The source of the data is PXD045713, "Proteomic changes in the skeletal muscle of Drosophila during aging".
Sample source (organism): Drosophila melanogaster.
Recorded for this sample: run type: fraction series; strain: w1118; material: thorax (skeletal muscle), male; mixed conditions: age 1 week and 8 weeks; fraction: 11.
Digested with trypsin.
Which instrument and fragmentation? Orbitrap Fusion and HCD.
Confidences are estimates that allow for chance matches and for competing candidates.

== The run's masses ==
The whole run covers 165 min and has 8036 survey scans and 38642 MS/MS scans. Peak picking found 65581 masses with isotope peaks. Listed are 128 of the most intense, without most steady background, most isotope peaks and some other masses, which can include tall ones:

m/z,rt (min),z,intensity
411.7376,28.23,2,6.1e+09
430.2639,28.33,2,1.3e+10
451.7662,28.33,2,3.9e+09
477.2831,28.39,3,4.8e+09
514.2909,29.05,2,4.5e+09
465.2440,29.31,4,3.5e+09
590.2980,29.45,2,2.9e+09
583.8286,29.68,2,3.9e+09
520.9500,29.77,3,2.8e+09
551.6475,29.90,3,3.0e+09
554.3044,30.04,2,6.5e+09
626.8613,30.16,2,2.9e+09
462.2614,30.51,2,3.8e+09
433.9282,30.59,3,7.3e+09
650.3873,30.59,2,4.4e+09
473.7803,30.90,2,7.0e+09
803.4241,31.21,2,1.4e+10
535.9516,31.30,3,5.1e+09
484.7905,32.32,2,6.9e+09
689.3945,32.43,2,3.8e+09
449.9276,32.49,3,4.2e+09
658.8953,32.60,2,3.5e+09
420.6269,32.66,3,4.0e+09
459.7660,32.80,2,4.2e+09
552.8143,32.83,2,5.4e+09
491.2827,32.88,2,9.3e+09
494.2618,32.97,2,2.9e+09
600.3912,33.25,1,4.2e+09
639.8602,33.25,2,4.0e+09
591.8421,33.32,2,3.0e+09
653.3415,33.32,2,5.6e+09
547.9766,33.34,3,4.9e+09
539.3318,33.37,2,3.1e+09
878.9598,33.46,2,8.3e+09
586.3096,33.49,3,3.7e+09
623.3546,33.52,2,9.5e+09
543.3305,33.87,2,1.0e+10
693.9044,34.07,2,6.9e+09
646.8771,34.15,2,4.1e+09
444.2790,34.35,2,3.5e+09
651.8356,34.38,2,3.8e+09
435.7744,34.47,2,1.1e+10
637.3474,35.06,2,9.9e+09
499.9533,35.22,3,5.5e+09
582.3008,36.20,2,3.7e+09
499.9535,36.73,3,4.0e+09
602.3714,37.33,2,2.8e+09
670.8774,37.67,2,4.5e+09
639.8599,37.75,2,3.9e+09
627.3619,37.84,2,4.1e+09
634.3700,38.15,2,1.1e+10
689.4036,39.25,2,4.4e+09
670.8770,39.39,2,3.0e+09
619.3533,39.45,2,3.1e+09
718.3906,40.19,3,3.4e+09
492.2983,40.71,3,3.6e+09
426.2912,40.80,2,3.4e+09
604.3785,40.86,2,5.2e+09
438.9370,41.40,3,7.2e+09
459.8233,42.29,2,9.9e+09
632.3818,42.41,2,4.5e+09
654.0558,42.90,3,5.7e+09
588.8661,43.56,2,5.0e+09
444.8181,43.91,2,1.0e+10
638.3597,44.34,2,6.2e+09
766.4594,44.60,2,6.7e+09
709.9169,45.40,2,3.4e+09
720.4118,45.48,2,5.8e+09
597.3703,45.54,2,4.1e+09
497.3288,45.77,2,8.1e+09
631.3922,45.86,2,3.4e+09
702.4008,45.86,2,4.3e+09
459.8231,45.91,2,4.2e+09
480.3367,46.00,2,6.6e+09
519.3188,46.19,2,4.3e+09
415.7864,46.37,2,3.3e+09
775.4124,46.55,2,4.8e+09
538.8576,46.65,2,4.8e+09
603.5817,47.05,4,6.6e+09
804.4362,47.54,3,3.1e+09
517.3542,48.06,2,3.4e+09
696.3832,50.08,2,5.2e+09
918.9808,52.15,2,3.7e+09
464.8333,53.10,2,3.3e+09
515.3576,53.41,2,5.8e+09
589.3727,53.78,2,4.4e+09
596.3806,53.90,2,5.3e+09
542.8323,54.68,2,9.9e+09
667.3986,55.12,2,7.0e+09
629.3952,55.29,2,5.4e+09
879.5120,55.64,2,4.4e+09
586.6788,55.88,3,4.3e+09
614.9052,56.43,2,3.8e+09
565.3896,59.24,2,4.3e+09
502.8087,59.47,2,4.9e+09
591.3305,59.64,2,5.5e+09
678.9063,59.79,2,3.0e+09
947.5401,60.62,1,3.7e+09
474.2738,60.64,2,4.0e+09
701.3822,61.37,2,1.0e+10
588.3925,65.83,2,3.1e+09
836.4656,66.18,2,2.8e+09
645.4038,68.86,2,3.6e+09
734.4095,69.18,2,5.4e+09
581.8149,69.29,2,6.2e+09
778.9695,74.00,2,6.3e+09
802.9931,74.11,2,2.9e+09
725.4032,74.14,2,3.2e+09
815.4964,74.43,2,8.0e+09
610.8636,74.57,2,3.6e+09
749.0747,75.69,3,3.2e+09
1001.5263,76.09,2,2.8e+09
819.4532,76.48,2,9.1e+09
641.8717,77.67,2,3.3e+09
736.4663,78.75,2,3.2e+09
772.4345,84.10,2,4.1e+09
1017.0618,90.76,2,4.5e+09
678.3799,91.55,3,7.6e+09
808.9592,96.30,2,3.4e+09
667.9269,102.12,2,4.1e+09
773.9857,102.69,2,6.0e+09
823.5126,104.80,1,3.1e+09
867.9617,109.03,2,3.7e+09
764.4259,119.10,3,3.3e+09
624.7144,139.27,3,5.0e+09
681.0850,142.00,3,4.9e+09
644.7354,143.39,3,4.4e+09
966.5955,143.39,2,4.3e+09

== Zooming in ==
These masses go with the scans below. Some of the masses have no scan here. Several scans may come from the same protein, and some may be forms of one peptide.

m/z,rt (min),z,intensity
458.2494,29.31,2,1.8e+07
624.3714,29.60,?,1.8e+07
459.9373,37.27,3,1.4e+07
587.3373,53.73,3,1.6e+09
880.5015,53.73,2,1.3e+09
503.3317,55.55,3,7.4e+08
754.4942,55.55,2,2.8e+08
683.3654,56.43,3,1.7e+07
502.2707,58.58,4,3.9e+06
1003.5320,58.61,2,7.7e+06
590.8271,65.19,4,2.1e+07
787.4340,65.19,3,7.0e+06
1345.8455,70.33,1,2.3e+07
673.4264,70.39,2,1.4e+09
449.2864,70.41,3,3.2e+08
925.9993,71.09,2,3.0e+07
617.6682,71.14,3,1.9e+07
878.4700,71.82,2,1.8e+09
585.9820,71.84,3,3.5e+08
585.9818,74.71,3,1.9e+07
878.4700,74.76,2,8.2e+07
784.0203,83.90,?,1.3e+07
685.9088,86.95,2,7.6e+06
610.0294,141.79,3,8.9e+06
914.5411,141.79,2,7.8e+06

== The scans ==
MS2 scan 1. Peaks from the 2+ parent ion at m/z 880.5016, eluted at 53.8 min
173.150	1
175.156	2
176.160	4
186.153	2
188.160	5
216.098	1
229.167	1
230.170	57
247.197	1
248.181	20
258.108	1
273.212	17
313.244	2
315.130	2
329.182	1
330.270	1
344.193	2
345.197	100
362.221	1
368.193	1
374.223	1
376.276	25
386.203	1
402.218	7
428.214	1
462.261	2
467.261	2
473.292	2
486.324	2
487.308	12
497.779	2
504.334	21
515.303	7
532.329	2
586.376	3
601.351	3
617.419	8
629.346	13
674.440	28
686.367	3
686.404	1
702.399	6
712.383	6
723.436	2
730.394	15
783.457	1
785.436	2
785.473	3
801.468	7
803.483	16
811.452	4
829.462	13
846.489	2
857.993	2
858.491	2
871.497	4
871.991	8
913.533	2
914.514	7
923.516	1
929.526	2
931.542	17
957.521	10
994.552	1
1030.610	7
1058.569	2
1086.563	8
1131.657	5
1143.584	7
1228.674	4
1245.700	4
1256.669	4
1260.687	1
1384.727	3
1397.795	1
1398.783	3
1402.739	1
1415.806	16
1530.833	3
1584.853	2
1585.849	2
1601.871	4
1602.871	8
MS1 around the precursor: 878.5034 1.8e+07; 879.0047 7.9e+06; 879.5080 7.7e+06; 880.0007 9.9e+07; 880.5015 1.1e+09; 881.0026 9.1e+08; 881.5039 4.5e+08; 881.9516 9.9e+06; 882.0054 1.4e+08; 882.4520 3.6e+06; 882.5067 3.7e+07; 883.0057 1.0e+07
Fragment matches:
m/z 376.28: y1 +K(tmt)
m/z 504.33: y2 +Q
m/z 617.42: y3 +L
m/z 674.44: y4 +G
m/z 803.48: y5 +E
m/z 931.54: y6 +Q
m/z 1030.61: y7 +V
m/z 1131.66: y8 +T
m/z 1245.70: y9 +N
m/z 1415.81: y11 +GL
m/z 345.20: b1 +(tmt)-D
m/z 402.22: b2 +G
m/z 515.30: b3 +L
m/z 629.35: b4 +N
m/z 730.39: b5 +T
m/z 829.46: b6 +V
m/z 957.52: b7 +Q
m/z 1086.56: b8 +E
m/z 1143.58: b9 +G
m/z 1256.67: b10 +L
m/z 1384.73: b11 +Q
m/z 486.32: y2-H2O
m/z 785.47: y5-H2O
m/z 913.53: y6-H2O
m/z 914.51: y6-NH3
m/z 1228.67: y9-NH3
m/z 1397.80: y11-H2O
m/z 1398.78: y11-NH3
m/z 712.38: b5-H2O
m/z 811.45: b6-H2O
m/z 374.22: a2
m/z 487.31: a3
m/z 601.35: a4
m/z 702.40: a5
m/z 801.47: a6
m/z 929.53: a7
m/z 1058.57: a8
m/z 871.50: p-H2O++
m/z 871.99: p-NH3++
m/z 216.10: int(NT)
m/z 258.11: int(QE)
m/z 315.13: int(QEG)
m/z 329.18: int(LNT)
m/z 386.20: int(GLNT)
m/z 428.21: int(QEGL)
m/z 230.17: tag ion
Shortlist:
* (tmt)-DGLNTVQEGLQK(tmt) [confident]
Source protein: Neuropeptide-like 2 (Nplp2, Q9VU58)

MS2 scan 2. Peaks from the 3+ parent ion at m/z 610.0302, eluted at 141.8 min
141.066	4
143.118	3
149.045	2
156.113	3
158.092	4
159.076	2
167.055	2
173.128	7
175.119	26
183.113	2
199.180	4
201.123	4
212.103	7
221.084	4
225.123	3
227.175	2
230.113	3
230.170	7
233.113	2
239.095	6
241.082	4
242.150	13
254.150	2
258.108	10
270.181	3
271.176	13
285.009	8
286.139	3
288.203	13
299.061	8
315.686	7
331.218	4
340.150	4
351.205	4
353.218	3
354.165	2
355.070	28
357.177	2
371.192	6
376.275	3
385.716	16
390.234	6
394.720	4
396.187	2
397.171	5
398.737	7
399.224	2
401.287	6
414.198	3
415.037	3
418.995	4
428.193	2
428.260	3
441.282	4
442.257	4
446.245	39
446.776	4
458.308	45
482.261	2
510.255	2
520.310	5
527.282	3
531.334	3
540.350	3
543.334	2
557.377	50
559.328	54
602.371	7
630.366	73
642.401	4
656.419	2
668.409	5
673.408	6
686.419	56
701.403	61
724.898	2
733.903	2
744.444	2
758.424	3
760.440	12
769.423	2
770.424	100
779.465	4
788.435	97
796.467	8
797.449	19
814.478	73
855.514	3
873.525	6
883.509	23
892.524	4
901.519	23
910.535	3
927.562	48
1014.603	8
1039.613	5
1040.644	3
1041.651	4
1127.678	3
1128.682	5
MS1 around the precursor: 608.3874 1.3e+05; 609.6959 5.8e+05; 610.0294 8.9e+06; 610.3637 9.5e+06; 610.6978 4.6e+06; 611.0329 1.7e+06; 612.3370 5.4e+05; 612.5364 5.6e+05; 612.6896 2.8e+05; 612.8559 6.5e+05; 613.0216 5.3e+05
Fragment matches:
m/z 175.12: y1 +R
m/z 288.20: y2 +I
m/z 401.29: y3 +I
m/z 458.31: y4 +G
m/z 557.38: y5 +V
m/z 686.42: y6 +E
m/z 814.48: y7 +Q
m/z 927.56: y8 +L
m/z 1040.64: y9 +I
m/z 1127.68: y10 +S
m/z 331.22: b1 +(tmt)-T
m/z 446.25: b2 +D
m/z 559.33: b3 +L
m/z 630.37: b4 +A
m/z 701.40: b5 +A
m/z 788.44: b6 +S
m/z 901.52: b7 +I
m/z 1014.60: b8 +L
m/z 158.09: y1-NH3
m/z 271.18: y2-NH3
m/z 441.28: y4-NH3
m/z 540.35: y5-NH3
m/z 668.41: y6-H2O
m/z 796.47: y7-H2O
m/z 797.45: y7-NH3
m/z 398.74: y7-H2O++
m/z 910.54: y8-NH3
m/z 770.42: b6-H2O
m/z 883.51: b7-H2O
m/z 531.33: a3
m/z 602.37: a4
m/z 673.41: a5
m/z 760.44: a6
m/z 873.53: a7
m/z 141.07: int(AS-H2O)
m/z 159.08: int(AS)
m/z 173.13: int(SI-CO)
m/z 183.11: int(SI-H2O)
m/z 199.18: int(IL-CO)
m/z 201.12: int(SI)
m/z 212.10: int(AAS-H2O)
m/z 227.18: int(IL)
m/z 230.11: int(AAS)
m/z 242.15: int(LQ)
m/z 258.11: int(QE)
m/z 270.18: int(VGI)
m/z 286.14: int(EVG)
m/z 357.18: int(QEV)
m/z 371.19: int(LQE)
m/z 399.22: int(EVGI)
m/z 414.20: int(QEVG)
m/z 230.17: tag ion
Shortlist:
* (tmt)-TDLAASILQEVGIIR [confident]
Source protein: Probable G-protein coupled receptor CG31760 (CG31760, Q9VKA4)

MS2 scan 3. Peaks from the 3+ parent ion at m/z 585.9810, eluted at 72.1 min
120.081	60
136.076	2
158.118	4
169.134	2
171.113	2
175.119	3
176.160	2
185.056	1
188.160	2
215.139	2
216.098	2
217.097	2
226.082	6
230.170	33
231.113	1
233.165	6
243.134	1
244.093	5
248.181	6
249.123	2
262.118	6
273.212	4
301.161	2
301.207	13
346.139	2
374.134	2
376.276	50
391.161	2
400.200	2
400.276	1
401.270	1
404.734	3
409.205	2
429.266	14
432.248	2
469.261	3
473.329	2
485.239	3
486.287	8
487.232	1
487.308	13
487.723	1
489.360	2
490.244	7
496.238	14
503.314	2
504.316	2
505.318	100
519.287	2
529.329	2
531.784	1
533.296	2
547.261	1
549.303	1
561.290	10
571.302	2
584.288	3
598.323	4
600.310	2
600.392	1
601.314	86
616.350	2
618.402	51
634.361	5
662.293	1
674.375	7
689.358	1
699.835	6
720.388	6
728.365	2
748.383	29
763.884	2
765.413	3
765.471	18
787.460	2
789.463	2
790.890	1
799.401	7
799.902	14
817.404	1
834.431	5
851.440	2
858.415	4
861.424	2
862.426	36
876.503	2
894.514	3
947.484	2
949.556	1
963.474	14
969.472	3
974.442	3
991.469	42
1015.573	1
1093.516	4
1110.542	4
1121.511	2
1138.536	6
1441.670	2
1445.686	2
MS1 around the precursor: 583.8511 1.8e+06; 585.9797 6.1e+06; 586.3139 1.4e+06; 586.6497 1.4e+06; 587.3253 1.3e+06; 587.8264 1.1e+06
Fragment matches:
m/z 376.28: y1 +K(tmt)
m/z 505.32: y2 +E
m/z 618.40: y3 +I
m/z 765.47: y4 +F
m/z 894.51: y5 +E
m/z 728.37: y10++
m/z 301.21: b1 +(tmt)-A
m/z 429.27: b2 +Q
m/z 486.29: b3 +G
m/z 601.31: b4 +D
m/z 748.38: b5 +F
m/z 862.43: b6 +N
m/z 991.47: b7 +E
m/z 1138.54: b8 +F
m/z 487.31: y2-H2O
m/z 600.39: y3-H2O
m/z 876.50: y5-H2O
m/z 469.26: b3-NH3
m/z 584.29: b4-NH3
m/z 974.44: b7-NH3
m/z 1121.51: b8-NH3
m/z 273.21: a1
m/z 401.27: a2
m/z 720.39: a5
m/z 834.43: a6
m/z 963.47: a7
m/z 1110.54: a8
m/z 215.14: int(IE-CO)
m/z 216.10: int(NE-CO)
m/z 226.08: int(NE-H2O)
m/z 243.13: int(IE)
m/z 244.09: int(NE)
m/z 262.12: int(FN)
m/z 391.16: int(FNE)
m/z 120.08: imm(F)
m/z 230.17: tag ion
Shortlist:
* (tmt)-AQGDFNEFIEK(tmt) [confident]
Source protein: Neuropeptide-like 2 (Nplp2, Q9VU58)

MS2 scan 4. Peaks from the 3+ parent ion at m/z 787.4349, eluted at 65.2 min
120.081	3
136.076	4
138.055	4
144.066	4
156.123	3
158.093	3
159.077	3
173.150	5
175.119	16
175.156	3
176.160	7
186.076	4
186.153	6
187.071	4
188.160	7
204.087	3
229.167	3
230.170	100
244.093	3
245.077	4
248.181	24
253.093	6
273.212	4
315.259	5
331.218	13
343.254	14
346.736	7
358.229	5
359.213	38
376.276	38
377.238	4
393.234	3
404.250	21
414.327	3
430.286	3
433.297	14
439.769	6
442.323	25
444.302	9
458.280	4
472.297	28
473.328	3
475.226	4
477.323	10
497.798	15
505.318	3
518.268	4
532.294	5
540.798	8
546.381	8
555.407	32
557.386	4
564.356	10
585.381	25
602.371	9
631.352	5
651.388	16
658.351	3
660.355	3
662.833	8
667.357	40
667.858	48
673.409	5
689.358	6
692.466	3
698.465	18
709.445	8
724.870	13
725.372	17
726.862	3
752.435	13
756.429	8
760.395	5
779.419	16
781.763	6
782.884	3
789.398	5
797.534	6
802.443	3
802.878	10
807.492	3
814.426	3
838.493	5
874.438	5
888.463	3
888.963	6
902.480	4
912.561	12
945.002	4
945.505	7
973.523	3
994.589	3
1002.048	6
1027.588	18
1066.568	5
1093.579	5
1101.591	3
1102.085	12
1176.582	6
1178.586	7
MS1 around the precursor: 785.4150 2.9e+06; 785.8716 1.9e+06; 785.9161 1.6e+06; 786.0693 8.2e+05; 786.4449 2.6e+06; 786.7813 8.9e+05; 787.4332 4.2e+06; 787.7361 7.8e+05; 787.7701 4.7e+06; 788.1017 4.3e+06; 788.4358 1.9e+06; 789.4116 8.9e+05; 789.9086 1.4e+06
Fragment matches:
m/z 376.28: y1 +K(tmt)
m/z 433.30: y2 +G
m/z 546.38: y3 +L
m/z 709.45: y4 +Y
m/z 838.49: y5 +E
m/z 994.59: y6 +R
m/z 497.80: y6++
m/z 667.36: y9++ +HSD
m/z 724.87: y10++ +D
m/z 888.46: y13++ +LVD
m/z 945.00: y14++ +I
m/z 359.21: b1 +(tmt)-E
m/z 472.30: b2 +I
m/z 585.38: b3 +I
m/z 698.47: b4 +L
m/z 797.53: b5 +V
m/z 912.56: b6 +D
m/z 1027.59: b7 +D
m/z 658.35: y9-H2O++
m/z 331.22: a1
m/z 444.30: a2
m/z 557.39: a3
m/z 781.76: p-NH3+++
m/z 136.08: imm(Y)
m/z 230.17: tag ion
m/z 667.86: y9++ isotope
m/z 725.37: y10++ isotope
m/z 888.96: y13++ isotope
m/z 945.51: y14++ isotope
Shortlist:
* (tmt)-EIILVDDHSDREYLGK(tmt) [confident]
Source protein: N-acetylgalactosaminyltransferase 6 (Pgant6, Q6WV16)

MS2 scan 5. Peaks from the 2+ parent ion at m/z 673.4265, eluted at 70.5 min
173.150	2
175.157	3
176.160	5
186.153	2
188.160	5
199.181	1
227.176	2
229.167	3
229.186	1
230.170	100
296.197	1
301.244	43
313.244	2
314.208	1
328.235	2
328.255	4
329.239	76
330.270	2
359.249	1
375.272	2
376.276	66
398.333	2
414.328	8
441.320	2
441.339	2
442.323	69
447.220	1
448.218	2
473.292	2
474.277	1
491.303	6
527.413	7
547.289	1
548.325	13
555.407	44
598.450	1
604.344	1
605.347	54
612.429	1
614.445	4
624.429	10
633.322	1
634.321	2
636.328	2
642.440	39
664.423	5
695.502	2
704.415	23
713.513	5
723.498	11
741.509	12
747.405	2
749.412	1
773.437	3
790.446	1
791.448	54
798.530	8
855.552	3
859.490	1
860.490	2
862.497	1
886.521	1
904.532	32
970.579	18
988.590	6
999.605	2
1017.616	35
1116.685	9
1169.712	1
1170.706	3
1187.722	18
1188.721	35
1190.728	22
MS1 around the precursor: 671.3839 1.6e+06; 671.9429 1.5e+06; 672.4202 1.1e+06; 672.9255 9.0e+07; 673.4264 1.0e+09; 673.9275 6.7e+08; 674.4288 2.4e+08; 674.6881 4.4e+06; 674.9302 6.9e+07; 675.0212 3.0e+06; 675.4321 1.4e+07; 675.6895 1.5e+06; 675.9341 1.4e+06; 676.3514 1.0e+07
Fragment matches:
m/z 376.28: y1 +K(tmt)
m/z 491.30: y2 +D
m/z 548.33: y3 +G
m/z 605.35: y4 +G
m/z 704.42: y5 +V
m/z 791.45: y6 +S
m/z 904.53: y7 +L
m/z 1017.62: y8 +L
m/z 329.24: b1 +(tmt)-V
m/z 442.32: b2 +L
m/z 555.41: b3 +L
m/z 642.44: b4 +S
m/z 741.51: b5 +V
m/z 798.53: b6 +G
m/z 855.55: b7 +G
m/z 970.58: b8 +D
m/z 359.25: y1-NH3
m/z 473.29: y2-H2O
m/z 474.28: y2-NH3
m/z 773.44: y6-H2O
m/z 886.52: y7-H2O
m/z 999.61: y8-H2O
m/z 624.43: b4-H2O
m/z 723.50: b5-H2O
m/z 301.24: a1
m/z 414.33: a2
m/z 527.41: a3
m/z 614.45: a4
m/z 713.51: a5
m/z 664.42: p-H2O++
m/z 199.18: int(LL-CO)
m/z 227.18: int(LL)
m/z 296.20: int(LLS-H2O)
m/z 314.21: int(LLS)
m/z 230.17: tag ion
Shortlist:
* (tmt)-VLLSVGGDK(tmt) [confident]
Source protein: Chitinase-like protein Idgf4 (Idgf4, Q9W303)

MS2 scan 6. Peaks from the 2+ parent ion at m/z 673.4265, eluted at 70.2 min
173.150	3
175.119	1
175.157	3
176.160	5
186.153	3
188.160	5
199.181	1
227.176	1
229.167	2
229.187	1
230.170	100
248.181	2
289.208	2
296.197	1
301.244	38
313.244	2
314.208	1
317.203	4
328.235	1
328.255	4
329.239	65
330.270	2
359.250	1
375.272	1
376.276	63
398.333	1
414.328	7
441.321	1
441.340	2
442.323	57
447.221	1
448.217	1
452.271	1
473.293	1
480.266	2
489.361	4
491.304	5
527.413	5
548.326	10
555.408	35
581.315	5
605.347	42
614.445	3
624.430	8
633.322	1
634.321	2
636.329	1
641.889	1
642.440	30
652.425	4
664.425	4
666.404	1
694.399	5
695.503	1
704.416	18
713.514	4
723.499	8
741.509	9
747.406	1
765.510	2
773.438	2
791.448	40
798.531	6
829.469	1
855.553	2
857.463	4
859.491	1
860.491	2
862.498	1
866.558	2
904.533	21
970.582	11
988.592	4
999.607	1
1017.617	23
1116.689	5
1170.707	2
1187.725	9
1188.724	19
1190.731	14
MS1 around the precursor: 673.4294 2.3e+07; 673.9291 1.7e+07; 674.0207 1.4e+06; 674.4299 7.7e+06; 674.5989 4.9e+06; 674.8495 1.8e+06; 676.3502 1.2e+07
The same precursor as scan 5 and at about the same time. Recurring here: scan 5's y1, y2, y3, y4, y5, y6, y7 and y8.
Fragment matches:
m/z 376.28: y1 +K(tmt)
m/z 491.30: y2 +D
m/z 548.33: y3 +G
m/z 605.35: y4 +G
m/z 704.42: y5 +V
m/z 791.45: y6 +S
m/z 904.53: y7 +L
m/z 1017.62: y8 +L
m/z 329.24: b1 +(tmt)-V
m/z 442.32: b2 +L
m/z 555.41: b3 +L
m/z 642.44: b4 +S
m/z 741.51: b5 +V
m/z 798.53: b6 +G
m/z 855.55: b7 +G
m/z 970.58: b8 +D
m/z 359.25: y1-NH3
m/z 473.29: y2-H2O
m/z 773.44: y6-H2O
m/z 999.61: y8-H2O
m/z 624.43: b4-H2O
m/z 723.50: b5-H2O
m/z 301.24: a1
m/z 414.33: a2
m/z 527.41: a3
m/z 614.45: a4
m/z 713.51: a5
m/z 664.43: p-H2O++
m/z 199.18: int(LL-CO)
m/z 227.18: int(LL)
m/z 296.20: int(LLS-H2O)
m/z 314.21: int(LLS)
m/z 230.17: tag ion
Shortlist:
* (tmt)-VLLSVGGDK(tmt) [confident]
Source protein: Chitinase-like protein Idgf4 (Idgf4, Q9W303)

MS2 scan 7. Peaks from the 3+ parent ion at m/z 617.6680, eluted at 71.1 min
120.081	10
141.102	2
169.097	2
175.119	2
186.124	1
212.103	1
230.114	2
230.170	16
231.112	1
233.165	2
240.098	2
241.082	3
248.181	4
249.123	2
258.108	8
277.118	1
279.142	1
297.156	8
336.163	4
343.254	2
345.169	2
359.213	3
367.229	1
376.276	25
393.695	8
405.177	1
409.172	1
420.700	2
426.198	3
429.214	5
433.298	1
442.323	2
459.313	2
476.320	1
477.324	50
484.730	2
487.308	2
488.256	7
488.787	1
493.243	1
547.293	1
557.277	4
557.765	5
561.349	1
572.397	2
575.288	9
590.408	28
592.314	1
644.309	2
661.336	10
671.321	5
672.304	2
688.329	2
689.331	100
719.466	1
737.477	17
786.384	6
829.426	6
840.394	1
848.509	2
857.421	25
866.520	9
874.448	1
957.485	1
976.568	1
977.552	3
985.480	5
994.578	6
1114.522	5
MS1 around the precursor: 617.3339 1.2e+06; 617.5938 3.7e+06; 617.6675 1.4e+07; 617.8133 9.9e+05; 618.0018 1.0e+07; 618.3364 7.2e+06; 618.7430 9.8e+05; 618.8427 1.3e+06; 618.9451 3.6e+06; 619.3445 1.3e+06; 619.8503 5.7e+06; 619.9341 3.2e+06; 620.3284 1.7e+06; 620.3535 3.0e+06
Fragment matches:
m/z 376.28: y1 +K(tmt)
m/z 477.32: y2 +T
m/z 590.41: y3 +L
m/z 737.48: y4 +F
m/z 866.52: y5 +E
m/z 994.58: y6 +Q
m/z 359.21: b1 +(tmt)-E
m/z 488.26: b2 +E
m/z 575.29: b3 +S
m/z 689.33: b4 +N
m/z 786.38: b5 +P
m/z 857.42: b6 +A
m/z 985.48: b7 +Q
m/z 1114.52: b8 +E
m/z 459.31: y2-H2O
m/z 572.40: y3-H2O
m/z 719.47: y4-H2O
m/z 848.51: y5-H2O
m/z 976.57: y6-H2O
m/z 977.55: y6-NH3
m/z 488.79: y6-H2O++
m/z 557.28: b3-H2O
m/z 671.32: b4-H2O
m/z 672.30: b4-NH3
m/z 840.39: b6-NH3
m/z 547.29: a3
m/z 661.34: a4
m/z 829.43: a6
m/z 957.49: a7
m/z 141.10: int(PA-CO)
m/z 169.10: int(PA)
m/z 212.10: int(NP)
m/z 230.11: int(QE-CO)
m/z 240.10: int(QE-H2O)
m/z 249.12: int(EF-CO)
m/z 258.11: int(QE)
m/z 277.12: int(EF)
m/z 297.16: int(PAQ)
m/z 405.18: int(QEF)
m/z 426.20: int(PAQE)
m/z 120.08: imm(F)
m/z 230.17: tag ion
Shortlist:
* (tmt)-EESNPAQEFLTK(tmt) [confident]
Source protein: Neuropeptide-like 2 (Nplp2, Q9VU58)

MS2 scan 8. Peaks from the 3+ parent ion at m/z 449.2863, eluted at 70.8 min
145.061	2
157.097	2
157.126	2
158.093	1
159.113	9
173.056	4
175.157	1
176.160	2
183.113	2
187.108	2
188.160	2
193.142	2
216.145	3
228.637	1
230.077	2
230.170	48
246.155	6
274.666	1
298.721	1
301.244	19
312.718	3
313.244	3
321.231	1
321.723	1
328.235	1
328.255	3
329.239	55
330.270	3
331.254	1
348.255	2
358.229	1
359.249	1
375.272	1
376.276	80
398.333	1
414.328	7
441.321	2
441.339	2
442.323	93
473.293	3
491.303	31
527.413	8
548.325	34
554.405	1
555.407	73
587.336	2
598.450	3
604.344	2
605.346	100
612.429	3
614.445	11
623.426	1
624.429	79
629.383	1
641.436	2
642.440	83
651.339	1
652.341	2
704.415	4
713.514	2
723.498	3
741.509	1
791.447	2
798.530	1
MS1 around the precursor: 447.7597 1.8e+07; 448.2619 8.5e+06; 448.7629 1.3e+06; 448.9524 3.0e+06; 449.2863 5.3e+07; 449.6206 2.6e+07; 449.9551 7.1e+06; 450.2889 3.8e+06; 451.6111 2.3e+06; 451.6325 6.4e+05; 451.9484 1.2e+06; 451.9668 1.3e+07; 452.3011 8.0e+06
The same neutral mass as scan 5, at another charge and at about the same time. The peaks in common include scan 5's b5, b6, y1, y2, y3, y4, y5 and y6.
Fragment matches:
m/z 376.28: y1 +K(tmt)
m/z 491.30: y2 +D
m/z 246.16: y2++
m/z 548.33: y3 +G
m/z 274.67: y3++
m/z 605.35: y4 +G
m/z 704.42: y5 +V
m/z 791.45: y6 +S
m/z 329.24: b1 +(tmt)-V
m/z 442.32: b2 +L
m/z 555.41: b3 +L
m/z 642.44: b4 +S
m/z 741.51: b5 +V
m/z 798.53: b6 +G
m/z 359.25: y1-NH3
m/z 473.29: y2-H2O
m/z 587.34: y4-H2O
m/z 624.43: b4-H2O
m/z 723.50: b5-H2O
m/z 301.24: a1
m/z 414.33: a2
m/z 527.41: a3
m/z 614.45: a4
m/z 713.51: a5
m/z 145.06: int(GD-CO)
m/z 157.10: int(VG)
m/z 159.11: int(SV-CO)
m/z 173.06: int(GD)
m/z 187.11: int(SV)
m/z 230.08: int(GGD)
m/z 230.17: tag ion
Shortlist:
* (tmt)-VLLSVGGDK(tmt) [confident]
Source protein: Chitinase-like protein Idgf4 (Idgf4, Q9W303)

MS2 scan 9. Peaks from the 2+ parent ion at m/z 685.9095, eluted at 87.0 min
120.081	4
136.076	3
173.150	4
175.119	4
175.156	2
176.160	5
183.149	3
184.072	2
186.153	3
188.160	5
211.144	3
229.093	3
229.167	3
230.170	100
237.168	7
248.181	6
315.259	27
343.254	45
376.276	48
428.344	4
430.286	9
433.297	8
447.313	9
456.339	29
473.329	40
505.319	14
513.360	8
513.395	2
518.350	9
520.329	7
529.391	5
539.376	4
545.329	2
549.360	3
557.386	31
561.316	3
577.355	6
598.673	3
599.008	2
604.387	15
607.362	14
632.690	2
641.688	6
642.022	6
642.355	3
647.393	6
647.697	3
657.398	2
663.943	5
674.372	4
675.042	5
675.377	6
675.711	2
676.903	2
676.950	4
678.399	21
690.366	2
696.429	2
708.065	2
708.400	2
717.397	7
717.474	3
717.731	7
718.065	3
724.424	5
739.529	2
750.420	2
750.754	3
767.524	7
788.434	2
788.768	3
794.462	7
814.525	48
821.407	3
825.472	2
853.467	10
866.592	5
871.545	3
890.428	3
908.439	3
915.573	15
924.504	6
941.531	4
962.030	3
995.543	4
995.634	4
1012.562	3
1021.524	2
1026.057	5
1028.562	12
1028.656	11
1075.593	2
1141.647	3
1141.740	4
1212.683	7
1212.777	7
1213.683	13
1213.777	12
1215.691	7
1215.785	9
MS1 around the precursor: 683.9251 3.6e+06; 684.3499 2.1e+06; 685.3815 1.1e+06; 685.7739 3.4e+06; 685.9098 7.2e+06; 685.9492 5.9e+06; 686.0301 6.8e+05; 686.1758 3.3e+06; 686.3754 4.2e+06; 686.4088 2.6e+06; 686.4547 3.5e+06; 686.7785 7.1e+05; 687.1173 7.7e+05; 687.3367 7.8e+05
Fragment matches:
m/z 376.28: y1 +K(tmt)
m/z 447.31: y2 +A
m/z 518.35: y3 +A
m/z 941.53: y7
m/z 1028.56: y8 +S
m/z 343.25: b1 +(tmt)-L
m/z 430.29: b2 +S
m/z 853.47: b6
m/z 924.50: b7 +A
m/z 995.54: b8 +A
m/z 315.26: a1
m/z 825.47: a6
m/z 676.90: p-H2O++
m/z 230.17: tag ion
Shortlist:
* (tmt)-LSHSAQAAK(tmt) [doubtful]
Source protein: Mushroom body defect, isoform H (mud, Q8IR55), if the peptide is right
Probable second peptide in the scan: (tmt)-LLTPIVEK(tmt) (2+, m/z 685.95): b2 456.34, y2 505.32, b3 557.39, y3 604.39, y4 717.47, b5 767.52, y5 814.53, b6 866.59, y6 915.57, b7 995.63, y7 1028.66

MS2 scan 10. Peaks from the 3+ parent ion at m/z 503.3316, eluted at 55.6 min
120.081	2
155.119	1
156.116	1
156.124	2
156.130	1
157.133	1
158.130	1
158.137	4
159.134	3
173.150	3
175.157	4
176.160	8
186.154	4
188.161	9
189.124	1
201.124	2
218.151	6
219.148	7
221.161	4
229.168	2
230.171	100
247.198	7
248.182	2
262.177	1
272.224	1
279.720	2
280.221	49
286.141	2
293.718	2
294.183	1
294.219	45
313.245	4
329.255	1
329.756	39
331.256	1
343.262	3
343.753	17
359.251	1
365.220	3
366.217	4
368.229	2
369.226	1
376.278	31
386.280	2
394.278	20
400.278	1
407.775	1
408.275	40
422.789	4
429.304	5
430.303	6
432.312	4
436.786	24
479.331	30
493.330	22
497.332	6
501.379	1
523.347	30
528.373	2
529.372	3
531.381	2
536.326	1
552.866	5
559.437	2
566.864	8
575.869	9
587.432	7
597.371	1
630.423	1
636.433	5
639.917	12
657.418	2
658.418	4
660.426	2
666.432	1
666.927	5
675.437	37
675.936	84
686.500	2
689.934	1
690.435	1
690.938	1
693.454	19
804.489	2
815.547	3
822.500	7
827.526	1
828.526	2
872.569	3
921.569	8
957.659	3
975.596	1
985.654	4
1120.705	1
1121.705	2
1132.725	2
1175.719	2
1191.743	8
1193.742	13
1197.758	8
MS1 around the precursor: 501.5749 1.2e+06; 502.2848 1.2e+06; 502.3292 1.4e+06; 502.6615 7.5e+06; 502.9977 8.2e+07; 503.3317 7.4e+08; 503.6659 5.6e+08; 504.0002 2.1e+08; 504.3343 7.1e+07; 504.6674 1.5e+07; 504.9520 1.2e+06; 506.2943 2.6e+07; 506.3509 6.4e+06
Fragment matches:
m/z 376.28: y1 +K(tmt)
m/z 523.35: y2 +F
m/z 262.18: y2++
m/z 636.43: y3 +L
m/z 693.45: y4 +G
m/z 822.50: y5 +E
m/z 921.57: y6 +V
m/z 587.43: b1 +(tmt)-K(tmt)
m/z 294.22: b1++
m/z 686.50: b2 +V
m/z 343.75: b2++
m/z 815.55: b3 +E
m/z 408.28: b3++
m/z 872.57: b4 +G
m/z 436.79: b4++
m/z 985.65: b5 +L
m/z 493.33: b5++
m/z 1132.73: b6 +F
m/z 566.86: b6++
m/z 359.25: y1-NH3
m/z 804.49: y5-H2O
m/z 559.44: a1
m/z 957.66: a5
m/z 497.33: p-H2O+++
m/z 286.14: int(VEG)
m/z 120.08: imm(F)
m/z 230.17: tag ion
Shortlist:
* (tmt)-K(tmt)VEGLFK(tmt) [confident]
Source protein: Neuropeptide-like 2 (Nplp2, Q9VU58)

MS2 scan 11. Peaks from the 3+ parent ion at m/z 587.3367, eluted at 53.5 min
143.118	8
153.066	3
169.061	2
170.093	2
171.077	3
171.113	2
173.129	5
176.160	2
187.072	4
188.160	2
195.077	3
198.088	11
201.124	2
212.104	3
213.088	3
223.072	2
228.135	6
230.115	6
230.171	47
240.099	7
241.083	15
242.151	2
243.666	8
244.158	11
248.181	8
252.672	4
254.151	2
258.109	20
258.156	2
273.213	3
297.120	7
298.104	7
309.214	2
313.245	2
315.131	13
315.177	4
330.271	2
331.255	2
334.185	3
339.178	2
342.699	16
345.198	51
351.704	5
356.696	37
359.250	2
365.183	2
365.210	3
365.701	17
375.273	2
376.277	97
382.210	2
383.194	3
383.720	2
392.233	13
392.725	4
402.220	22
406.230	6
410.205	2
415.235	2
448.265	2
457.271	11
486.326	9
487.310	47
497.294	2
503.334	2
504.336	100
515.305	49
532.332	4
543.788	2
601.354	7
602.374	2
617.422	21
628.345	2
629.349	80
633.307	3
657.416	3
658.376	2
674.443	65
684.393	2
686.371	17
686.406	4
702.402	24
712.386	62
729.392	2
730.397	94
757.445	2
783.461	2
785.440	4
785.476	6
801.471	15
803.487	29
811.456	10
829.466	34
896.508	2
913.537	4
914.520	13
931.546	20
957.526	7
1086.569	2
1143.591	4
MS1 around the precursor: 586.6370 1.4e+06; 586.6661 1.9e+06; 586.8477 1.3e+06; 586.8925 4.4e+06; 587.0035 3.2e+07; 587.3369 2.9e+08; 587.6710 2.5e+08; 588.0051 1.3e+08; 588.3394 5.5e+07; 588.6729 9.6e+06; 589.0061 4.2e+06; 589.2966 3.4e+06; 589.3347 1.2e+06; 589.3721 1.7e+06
Same neutral mass as scan 1, in a different charge state and at about the same time. Recurring here: scan 1's b8, b9, y1, y2, y3, y4, y5 and y6.
Fragment matches:
m/z 376.28: y1 +K(tmt)
m/z 504.34: y2 +Q
m/z 252.67: y2++
m/z 617.42: y3 +L
m/z 309.21: y3++
m/z 674.44: y4 +G
m/z 803.49: y5 +E
m/z 931.55: y6 +Q
m/z 345.20: b1 +(tmt)-D
m/z 402.22: b2 +G
m/z 515.31: b3 +L
m/z 629.35: b4 +N
m/z 730.40: b5 +T
m/z 829.47: b6 +V
m/z 957.53: b7 +Q
m/z 1086.57: b8 +E
m/z 1143.59: b9 +G
m/z 359.25: y1-NH3
m/z 486.33: y2-H2O
m/z 244.16: y2-NH3++
m/z 657.42: y4-NH3
m/z 785.48: y5-H2O
m/z 913.54: y6-H2O
m/z 914.52: y6-NH3
m/z 457.27: y6-H2O++
m/z 497.29: b3-H2O
m/z 712.39: b5-H2O
m/z 811.46: b6-H2O
m/z 487.31: a3
m/z 601.35: a4
m/z 702.40: a5
m/z 801.47: a6
m/z 143.12: int(GL-CO)
m/z 169.06: int(EG-H2O)
m/z 171.11: int(GL)
m/z 173.13: int(TV-CO)
m/z 187.07: int(EG)
m/z 201.12: int(TV)
m/z 228.14: int(LN)
m/z 230.12: int(QE-CO)
m/z 240.10: int(QE-H2O)
m/z 242.15: int(LQ)
m/z 258.11: int(QE)
m/z 297.12: int(QEG-H2O)
m/z 315.13: int(QEG)
m/z 230.17: tag ion
Shortlist:
* (tmt)-DGLNTVQEGLQK(tmt) [confident]
Source protein: Neuropeptide-like 2 (Nplp2, Q9VU58)

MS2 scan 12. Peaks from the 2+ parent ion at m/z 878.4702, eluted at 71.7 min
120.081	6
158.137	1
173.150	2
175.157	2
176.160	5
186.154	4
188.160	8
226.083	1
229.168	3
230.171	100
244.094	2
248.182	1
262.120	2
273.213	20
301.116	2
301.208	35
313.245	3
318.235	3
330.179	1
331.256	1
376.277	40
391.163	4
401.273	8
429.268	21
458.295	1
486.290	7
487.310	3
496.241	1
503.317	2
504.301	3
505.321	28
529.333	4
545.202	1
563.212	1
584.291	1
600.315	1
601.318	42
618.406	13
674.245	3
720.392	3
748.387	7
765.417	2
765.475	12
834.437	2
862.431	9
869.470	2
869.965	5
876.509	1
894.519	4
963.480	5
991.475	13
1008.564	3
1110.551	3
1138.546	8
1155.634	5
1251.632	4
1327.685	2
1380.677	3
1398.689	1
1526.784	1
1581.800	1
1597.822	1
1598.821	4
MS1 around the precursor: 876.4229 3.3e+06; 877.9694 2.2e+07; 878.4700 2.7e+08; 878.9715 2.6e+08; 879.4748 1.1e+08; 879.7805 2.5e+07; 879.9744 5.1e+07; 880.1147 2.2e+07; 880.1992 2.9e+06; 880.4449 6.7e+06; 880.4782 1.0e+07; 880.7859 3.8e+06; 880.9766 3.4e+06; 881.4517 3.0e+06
Same neutral mass as scan 3, at another charge and at about the same time. The peaks in common include scan 3's b6, b7, b8, y1, y2, y3, y4 and y5.
Fragment matches:
m/z 376.28: y1 +K(tmt)
m/z 505.32: y2 +E
m/z 618.41: y3 +I
m/z 765.48: y4 +F
m/z 894.52: y5 +E
m/z 1008.56: y6 +N
m/z 1155.63: y7 +F
m/z 1327.69: y9 +GD
m/z 301.21: b1 +(tmt)-A
m/z 429.27: b2 +Q
m/z 486.29: b3 +G
m/z 601.32: b4 +D
m/z 748.39: b5 +F
m/z 862.43: b6 +N
m/z 991.48: b7 +E
m/z 1138.55: b8 +F
m/z 1251.63: b9 +I
m/z 1380.68: b10 +E
m/z 487.31: y2-H2O
m/z 876.51: y5-H2O
m/z 584.29: b4-NH3
m/z 273.21: a1
m/z 401.27: a2
m/z 458.30: a3
m/z 720.39: a5
m/z 834.44: a6
m/z 963.48: a7
m/z 1110.55: a8
m/z 869.47: p-H2O++
m/z 869.97: p-NH3++
m/z 226.08: int(NE-H2O)
m/z 244.09: int(NE)
m/z 262.12: int(FN)
m/z 301.12: int(QGD)
m/z 391.16: int(FNE)
m/z 120.08: imm(F)
m/z 230.17: tag ion
Shortlist:
* (tmt)-AQGDFNEFIEK(tmt) [confident]
Source protein: Neuropeptide-like 2 (Nplp2, Q9VU58)

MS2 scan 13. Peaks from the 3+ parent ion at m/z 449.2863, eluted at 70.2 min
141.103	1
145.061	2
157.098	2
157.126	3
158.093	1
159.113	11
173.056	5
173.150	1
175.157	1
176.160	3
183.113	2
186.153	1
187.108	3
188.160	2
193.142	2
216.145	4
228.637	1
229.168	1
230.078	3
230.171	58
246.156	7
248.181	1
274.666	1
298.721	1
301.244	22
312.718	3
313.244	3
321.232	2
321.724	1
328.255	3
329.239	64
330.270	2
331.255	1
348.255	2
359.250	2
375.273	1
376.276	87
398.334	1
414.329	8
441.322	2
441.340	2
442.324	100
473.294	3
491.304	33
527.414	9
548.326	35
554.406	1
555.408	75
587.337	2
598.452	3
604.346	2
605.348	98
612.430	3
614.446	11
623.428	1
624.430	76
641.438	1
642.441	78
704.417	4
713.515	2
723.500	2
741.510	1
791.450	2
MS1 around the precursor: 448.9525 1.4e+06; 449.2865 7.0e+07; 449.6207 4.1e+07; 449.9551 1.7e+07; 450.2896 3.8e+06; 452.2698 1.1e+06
The same precursor as scan 8. Shared peaks include that scan's y1, y2, y2++, y3, y3++, y4, y5 and y6.
Fragment matches:
m/z 376.28: y1 +K(tmt)
m/z 491.30: y2 +D
m/z 246.16: y2++
m/z 548.33: y3 +G
m/z 274.67: y3++
m/z 605.35: y4 +G
m/z 704.42: y5 +V
m/z 791.45: y6 +S
m/z 329.24: b1 +(tmt)-V
m/z 442.32: b2 +L
m/z 555.41: b3 +L
m/z 642.44: b4 +S
m/z 741.51: b5 +V
m/z 359.25: y1-NH3
m/z 473.29: y2-H2O
m/z 587.34: y4-H2O
m/z 624.43: b4-H2O
m/z 723.50: b5-H2O
m/z 301.24: a1
m/z 414.33: a2
m/z 527.41: a3
m/z 614.45: a4
m/z 713.52: a5
m/z 145.06: int(GD-CO)
m/z 157.10: int(VG)
m/z 159.11: int(SV-CO)
m/z 173.06: int(GD)
m/z 187.11: int(SV)
m/z 230.08: int(GGD)
m/z 230.17: tag ion
Shortlist:
* (tmt)-VLLSVGGDK(tmt) [confident]
Source protein: Chitinase-like protein Idgf4 (Idgf4, Q9W303)

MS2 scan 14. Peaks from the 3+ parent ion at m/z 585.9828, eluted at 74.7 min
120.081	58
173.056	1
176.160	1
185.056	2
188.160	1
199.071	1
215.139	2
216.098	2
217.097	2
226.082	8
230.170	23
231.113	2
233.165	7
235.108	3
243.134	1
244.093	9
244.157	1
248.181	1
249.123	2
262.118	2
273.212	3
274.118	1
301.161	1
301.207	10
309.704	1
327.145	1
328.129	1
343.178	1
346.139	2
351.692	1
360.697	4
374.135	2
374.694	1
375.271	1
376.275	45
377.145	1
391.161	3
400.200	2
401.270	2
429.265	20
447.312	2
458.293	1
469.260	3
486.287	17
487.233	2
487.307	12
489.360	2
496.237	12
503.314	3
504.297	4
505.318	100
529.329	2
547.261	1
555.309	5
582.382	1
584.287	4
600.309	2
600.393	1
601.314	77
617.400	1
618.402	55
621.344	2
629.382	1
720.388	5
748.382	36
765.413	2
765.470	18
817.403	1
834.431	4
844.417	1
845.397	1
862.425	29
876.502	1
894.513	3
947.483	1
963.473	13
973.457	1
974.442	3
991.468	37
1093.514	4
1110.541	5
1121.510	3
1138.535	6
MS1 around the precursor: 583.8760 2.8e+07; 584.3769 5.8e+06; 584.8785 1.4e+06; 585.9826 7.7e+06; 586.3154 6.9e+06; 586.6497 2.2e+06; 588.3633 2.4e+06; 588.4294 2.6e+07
The same neutral mass as scan 12, at another charge, but 3 min later. The peaks in common include scan 12's b6, b7, b8, y1, y2, y3, y4 and y5.
Fragment matches:
m/z 376.28: y1 +K(tmt)
m/z 505.32: y2 +E
m/z 618.40: y3 +I
m/z 309.70: y3++
m/z 765.47: y4 +F
m/z 894.51: y5 +E
m/z 301.21: b1 +(tmt)-A
m/z 429.27: b2 +Q
m/z 486.29: b3 +G
m/z 601.31: b4 +D
m/z 748.38: b5 +F
m/z 862.43: b6 +N
m/z 991.47: b7 +E
m/z 1138.54: b8 +F
m/z 487.31: y2-H2O
m/z 244.16: y2-H2O++
m/z 600.39: y3-H2O
m/z 876.50: y5-H2O
m/z 469.26: b3-NH3
m/z 584.29: b4-NH3
m/z 844.42: b6-H2O
m/z 845.40: b6-NH3
m/z 973.46: b7-H2O
m/z 974.44: b7-NH3
m/z 1121.51: b8-NH3
m/z 273.21: a1
m/z 401.27: a2
m/z 458.29: a3
m/z 720.39: a5
m/z 834.43: a6
m/z 963.47: a7
m/z 1110.54: a8
m/z 173.06: int(GD)
m/z 215.14: int(IE-CO)
m/z 216.10: int(NE-CO)
m/z 226.08: int(NE-H2O)
m/z 243.13: int(IE)
m/z 244.09: int(NE)
m/z 262.12: int(FN)
m/z 377.15: int(DFN)
m/z 391.16: int(FNE)
m/z 120.08: imm(F)
m/z 230.17: tag ion
Shortlist:
* (tmt)-AQGDFNEFIEK(tmt) [confident]
Source protein: Neuropeptide-like 2 (Nplp2, Q9VU58)

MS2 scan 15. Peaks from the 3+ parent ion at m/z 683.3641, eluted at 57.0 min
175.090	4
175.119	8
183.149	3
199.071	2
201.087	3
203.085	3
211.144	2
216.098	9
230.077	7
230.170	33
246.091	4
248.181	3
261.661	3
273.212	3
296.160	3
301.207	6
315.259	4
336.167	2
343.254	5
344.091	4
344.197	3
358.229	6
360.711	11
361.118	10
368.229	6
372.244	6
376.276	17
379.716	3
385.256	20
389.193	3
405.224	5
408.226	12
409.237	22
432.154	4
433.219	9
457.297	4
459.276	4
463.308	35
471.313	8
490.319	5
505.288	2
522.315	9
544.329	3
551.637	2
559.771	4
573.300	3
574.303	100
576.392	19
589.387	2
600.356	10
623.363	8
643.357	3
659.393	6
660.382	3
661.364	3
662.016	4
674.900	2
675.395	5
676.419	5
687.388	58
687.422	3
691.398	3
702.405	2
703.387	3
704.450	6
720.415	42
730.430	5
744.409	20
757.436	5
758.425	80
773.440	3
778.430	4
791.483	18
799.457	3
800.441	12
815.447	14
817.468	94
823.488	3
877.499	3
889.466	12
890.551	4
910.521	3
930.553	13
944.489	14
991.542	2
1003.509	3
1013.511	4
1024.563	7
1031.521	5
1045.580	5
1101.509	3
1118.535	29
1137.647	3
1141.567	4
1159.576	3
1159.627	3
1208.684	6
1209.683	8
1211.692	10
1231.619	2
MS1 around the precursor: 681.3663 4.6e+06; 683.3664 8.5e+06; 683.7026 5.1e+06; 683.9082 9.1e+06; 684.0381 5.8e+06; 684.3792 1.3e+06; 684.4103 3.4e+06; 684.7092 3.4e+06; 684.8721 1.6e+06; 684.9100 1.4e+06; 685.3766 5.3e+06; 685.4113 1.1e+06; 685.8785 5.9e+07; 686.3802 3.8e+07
Fragment matches:
m/z 175.12: y1 +R
m/z 385.26: y3 +PI
m/z 522.32: y4 +H
m/z 261.66: y4++
m/z 623.36: y5 +T
m/z 720.42: y6 +P
m/z 360.71: y6++
m/z 817.47: y7 +P
m/z 409.24: y7++
m/z 930.55: y8 +L
m/z 1045.58: y9 +D
m/z 1159.63: y10 +N
m/z 301.21: b1 +(tmt)-A
m/z 372.24: b2 +A
m/z 459.28: b3 +S
m/z 574.30: b4 +D
m/z 687.39: b5 +I
m/z 758.43: b6 +A
m/z 889.47: b7 +M
m/z 1003.51: b8 +N
m/z 1118.54: b9 +D
m/z 1231.62: b10 +L
m/z 368.23: y3-NH3
m/z 505.29: y4-NH3
m/z 702.41: y6-H2O
m/z 703.39: y6-NH3
m/z 799.46: y7-H2O
m/z 800.44: y7-NH3
m/z 1101.51: b9-NH3
m/z 273.21: a1
m/z 659.39: a5
m/z 730.43: a6
m/z 175.09: int(AM-CO)
m/z 183.15: int(LP-CO)
m/z 203.09: int(AM)
m/z 211.14: int(LP)
m/z 230.08: int(ND)
m/z 246.09: int(MN)
m/z 296.16: int(PPT)
m/z 336.17: int(PTH)
m/z 361.12: int(MND)
m/z 432.15: int(AMND)
m/z 433.22: int(PPTH)
m/z 643.36: int(PPTHPI)
m/z 230.17: tag ion
Shortlist:
* (tmt)-AASDIAMNDLPPTHPIR [confident]
Source protein: 14-3-3 protein epsilon (14-3-3epsilon, P92177)
Probable second peptide in the scan: (tmt)-LNSFSVNK(tmt) (2+, m/z 683.91): y1 376.28, b2 457.30, y2 490.32, b3 544.33, y3 589.39, y4 676.42, b4 691.40, b5 778.43, y5 823.49, b6 877.50, y6 910.52, b7 991.54, y7 1024.56

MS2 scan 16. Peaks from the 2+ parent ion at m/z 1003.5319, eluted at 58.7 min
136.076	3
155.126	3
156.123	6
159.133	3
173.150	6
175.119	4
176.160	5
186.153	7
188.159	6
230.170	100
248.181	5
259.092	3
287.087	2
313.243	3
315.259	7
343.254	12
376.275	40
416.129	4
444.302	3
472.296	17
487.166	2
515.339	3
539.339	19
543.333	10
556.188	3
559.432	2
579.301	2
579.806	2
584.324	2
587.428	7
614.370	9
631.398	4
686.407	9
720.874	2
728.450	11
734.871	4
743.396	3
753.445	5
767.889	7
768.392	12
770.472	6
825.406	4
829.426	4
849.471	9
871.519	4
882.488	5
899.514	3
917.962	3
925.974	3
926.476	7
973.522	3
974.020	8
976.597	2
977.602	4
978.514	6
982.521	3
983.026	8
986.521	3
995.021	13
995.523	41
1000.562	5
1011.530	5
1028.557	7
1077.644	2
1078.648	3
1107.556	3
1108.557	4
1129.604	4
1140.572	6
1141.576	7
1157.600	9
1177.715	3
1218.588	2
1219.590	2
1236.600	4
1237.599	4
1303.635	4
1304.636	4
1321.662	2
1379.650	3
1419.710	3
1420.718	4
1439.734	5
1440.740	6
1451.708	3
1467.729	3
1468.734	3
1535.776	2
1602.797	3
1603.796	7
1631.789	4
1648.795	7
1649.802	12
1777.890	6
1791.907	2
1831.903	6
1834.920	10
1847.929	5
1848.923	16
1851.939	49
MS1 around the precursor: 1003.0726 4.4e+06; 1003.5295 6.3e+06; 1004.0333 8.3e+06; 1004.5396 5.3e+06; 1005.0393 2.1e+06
Fragment matches:
m/z 376.28: y1 +K(tmt)
m/z 539.34: y2 +Y
m/z 686.41: y3 +F
m/z 849.47: y4 +Y
m/z 978.51: y5 +E
m/z 1107.56: y6 +E
m/z 1236.60: y7 +E
m/z 767.89: y10++ +AAR
m/z 343.25: b1 +(tmt)-L
m/z 472.30: b2 +E
m/z 543.33: b3 +A
m/z 614.37: b4 +A
m/z 770.47: b5 +R
m/z 899.51: b6 +E
m/z 1028.56: b7 +E
m/z 1157.60: b8 +E
m/z 579.30: b8++
m/z 1467.73: b10 +YF
m/z 1218.59: y7-H2O
m/z 753.45: b5-NH3
m/z 882.49: b6-NH3
m/z 1011.53: b7-NH3
m/z 1140.57: b8-NH3
m/z 1303.64: b9-NH3
m/z 315.26: a1
m/z 444.30: a2
m/z 515.34: a3
m/z 871.52: a6
m/z 1000.56: a7
m/z 1129.60: a8
m/z 1439.73: a10
m/z 995.02: p-NH3++
m/z 136.08: imm(Y)
m/z 230.17: tag ion
m/z 579.81: b8++ isotope
m/z 768.39: y10++ isotope
m/z 1108.56: y6 isotope
m/z 1141.58: b8-NH3 isotope
m/z 1219.59: y7-H2O isotope
m/z 1237.60: y7 isotope
m/z 1304.64: b9-NH3 isotope
m/z 1440.74: a10 isotope
m/z 1468.73: b10 isotope
Shortlist:
* (tmt)-LEAAREEEYFYK(tmt) [confident]
Source protein: ATP synthase F1 subunit epsilon (CG13551, Q8SYU1)

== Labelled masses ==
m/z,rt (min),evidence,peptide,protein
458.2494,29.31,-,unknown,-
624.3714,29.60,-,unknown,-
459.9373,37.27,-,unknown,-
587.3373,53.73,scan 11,(tmt)-DGLNTVQEGLQK(tmt),Nplp2
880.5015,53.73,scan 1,(tmt)-DGLNTVQEGLQK(tmt),Nplp2
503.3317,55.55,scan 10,(tmt)-K(tmt)VEGLFK(tmt),Nplp2
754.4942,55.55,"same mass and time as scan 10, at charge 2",(tmt)-K(tmt)VEGLFK(tmt),Nplp2
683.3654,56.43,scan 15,(tmt)-AASDIAMNDLPPTHPIR,14-3-3epsilon
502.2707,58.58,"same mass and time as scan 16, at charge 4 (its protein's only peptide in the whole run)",(tmt)-LEAAREEEYFYK(tmt),ATP synthase F1 subunit epsilon (Q8SYU1) (rests on one peptide)
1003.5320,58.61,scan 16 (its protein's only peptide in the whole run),(tmt)-LEAAREEEYFYK(tmt),ATP synthase F1 subunit epsilon (Q8SYU1) (rests on one peptide)
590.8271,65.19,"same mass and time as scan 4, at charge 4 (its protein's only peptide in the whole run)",(tmt)-EIILVDDHSDREYLGK(tmt),Pgant6 (rests on one peptide)
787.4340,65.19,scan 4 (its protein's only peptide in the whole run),(tmt)-EIILVDDHSDREYLGK(tmt),Pgant6 (rests on one peptide)
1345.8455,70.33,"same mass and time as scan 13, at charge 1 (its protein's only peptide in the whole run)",(tmt)-VLLSVGGDK(tmt),Idgf4 (rests on one peptide)
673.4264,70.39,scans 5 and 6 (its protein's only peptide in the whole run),(tmt)-VLLSVGGDK(tmt),Idgf4 (rests on one peptide)
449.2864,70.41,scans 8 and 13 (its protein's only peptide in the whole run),(tmt)-VLLSVGGDK(tmt),Idgf4 (rests on one peptide)
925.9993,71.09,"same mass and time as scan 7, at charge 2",(tmt)-EESNPAQEFLTK(tmt),Nplp2
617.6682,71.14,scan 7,(tmt)-EESNPAQEFLTK(tmt),Nplp2
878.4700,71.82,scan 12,(tmt)-AQGDFNEFIEK(tmt),Nplp2
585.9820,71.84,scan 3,(tmt)-AQGDFNEFIEK(tmt),Nplp2
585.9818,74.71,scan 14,(tmt)-AQGDFNEFIEK(tmt),Nplp2
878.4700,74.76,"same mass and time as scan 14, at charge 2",(tmt)-AQGDFNEFIEK(tmt),Nplp2
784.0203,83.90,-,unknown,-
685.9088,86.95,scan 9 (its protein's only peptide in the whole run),(tmt)-LSHSAQAAK(tmt) (only a guess),"mud, if the peptide is right (rests on one peptide)"
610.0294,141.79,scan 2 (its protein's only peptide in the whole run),(tmt)-TDLAASILQEVGIIR,CG31760 (rests on one peptide)
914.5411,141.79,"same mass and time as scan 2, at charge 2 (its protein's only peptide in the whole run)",(tmt)-TDLAASILQEVGIIR,CG31760 (rests on one peptide)

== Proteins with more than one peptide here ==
- Scans 1, 3, 7, 10, 11, 12 and 14: 4 peptides of Neuropeptide-like 2 (Nplp2, Q9VU58). These scans cover residues 25-47 and 55-73 of its 86 residues.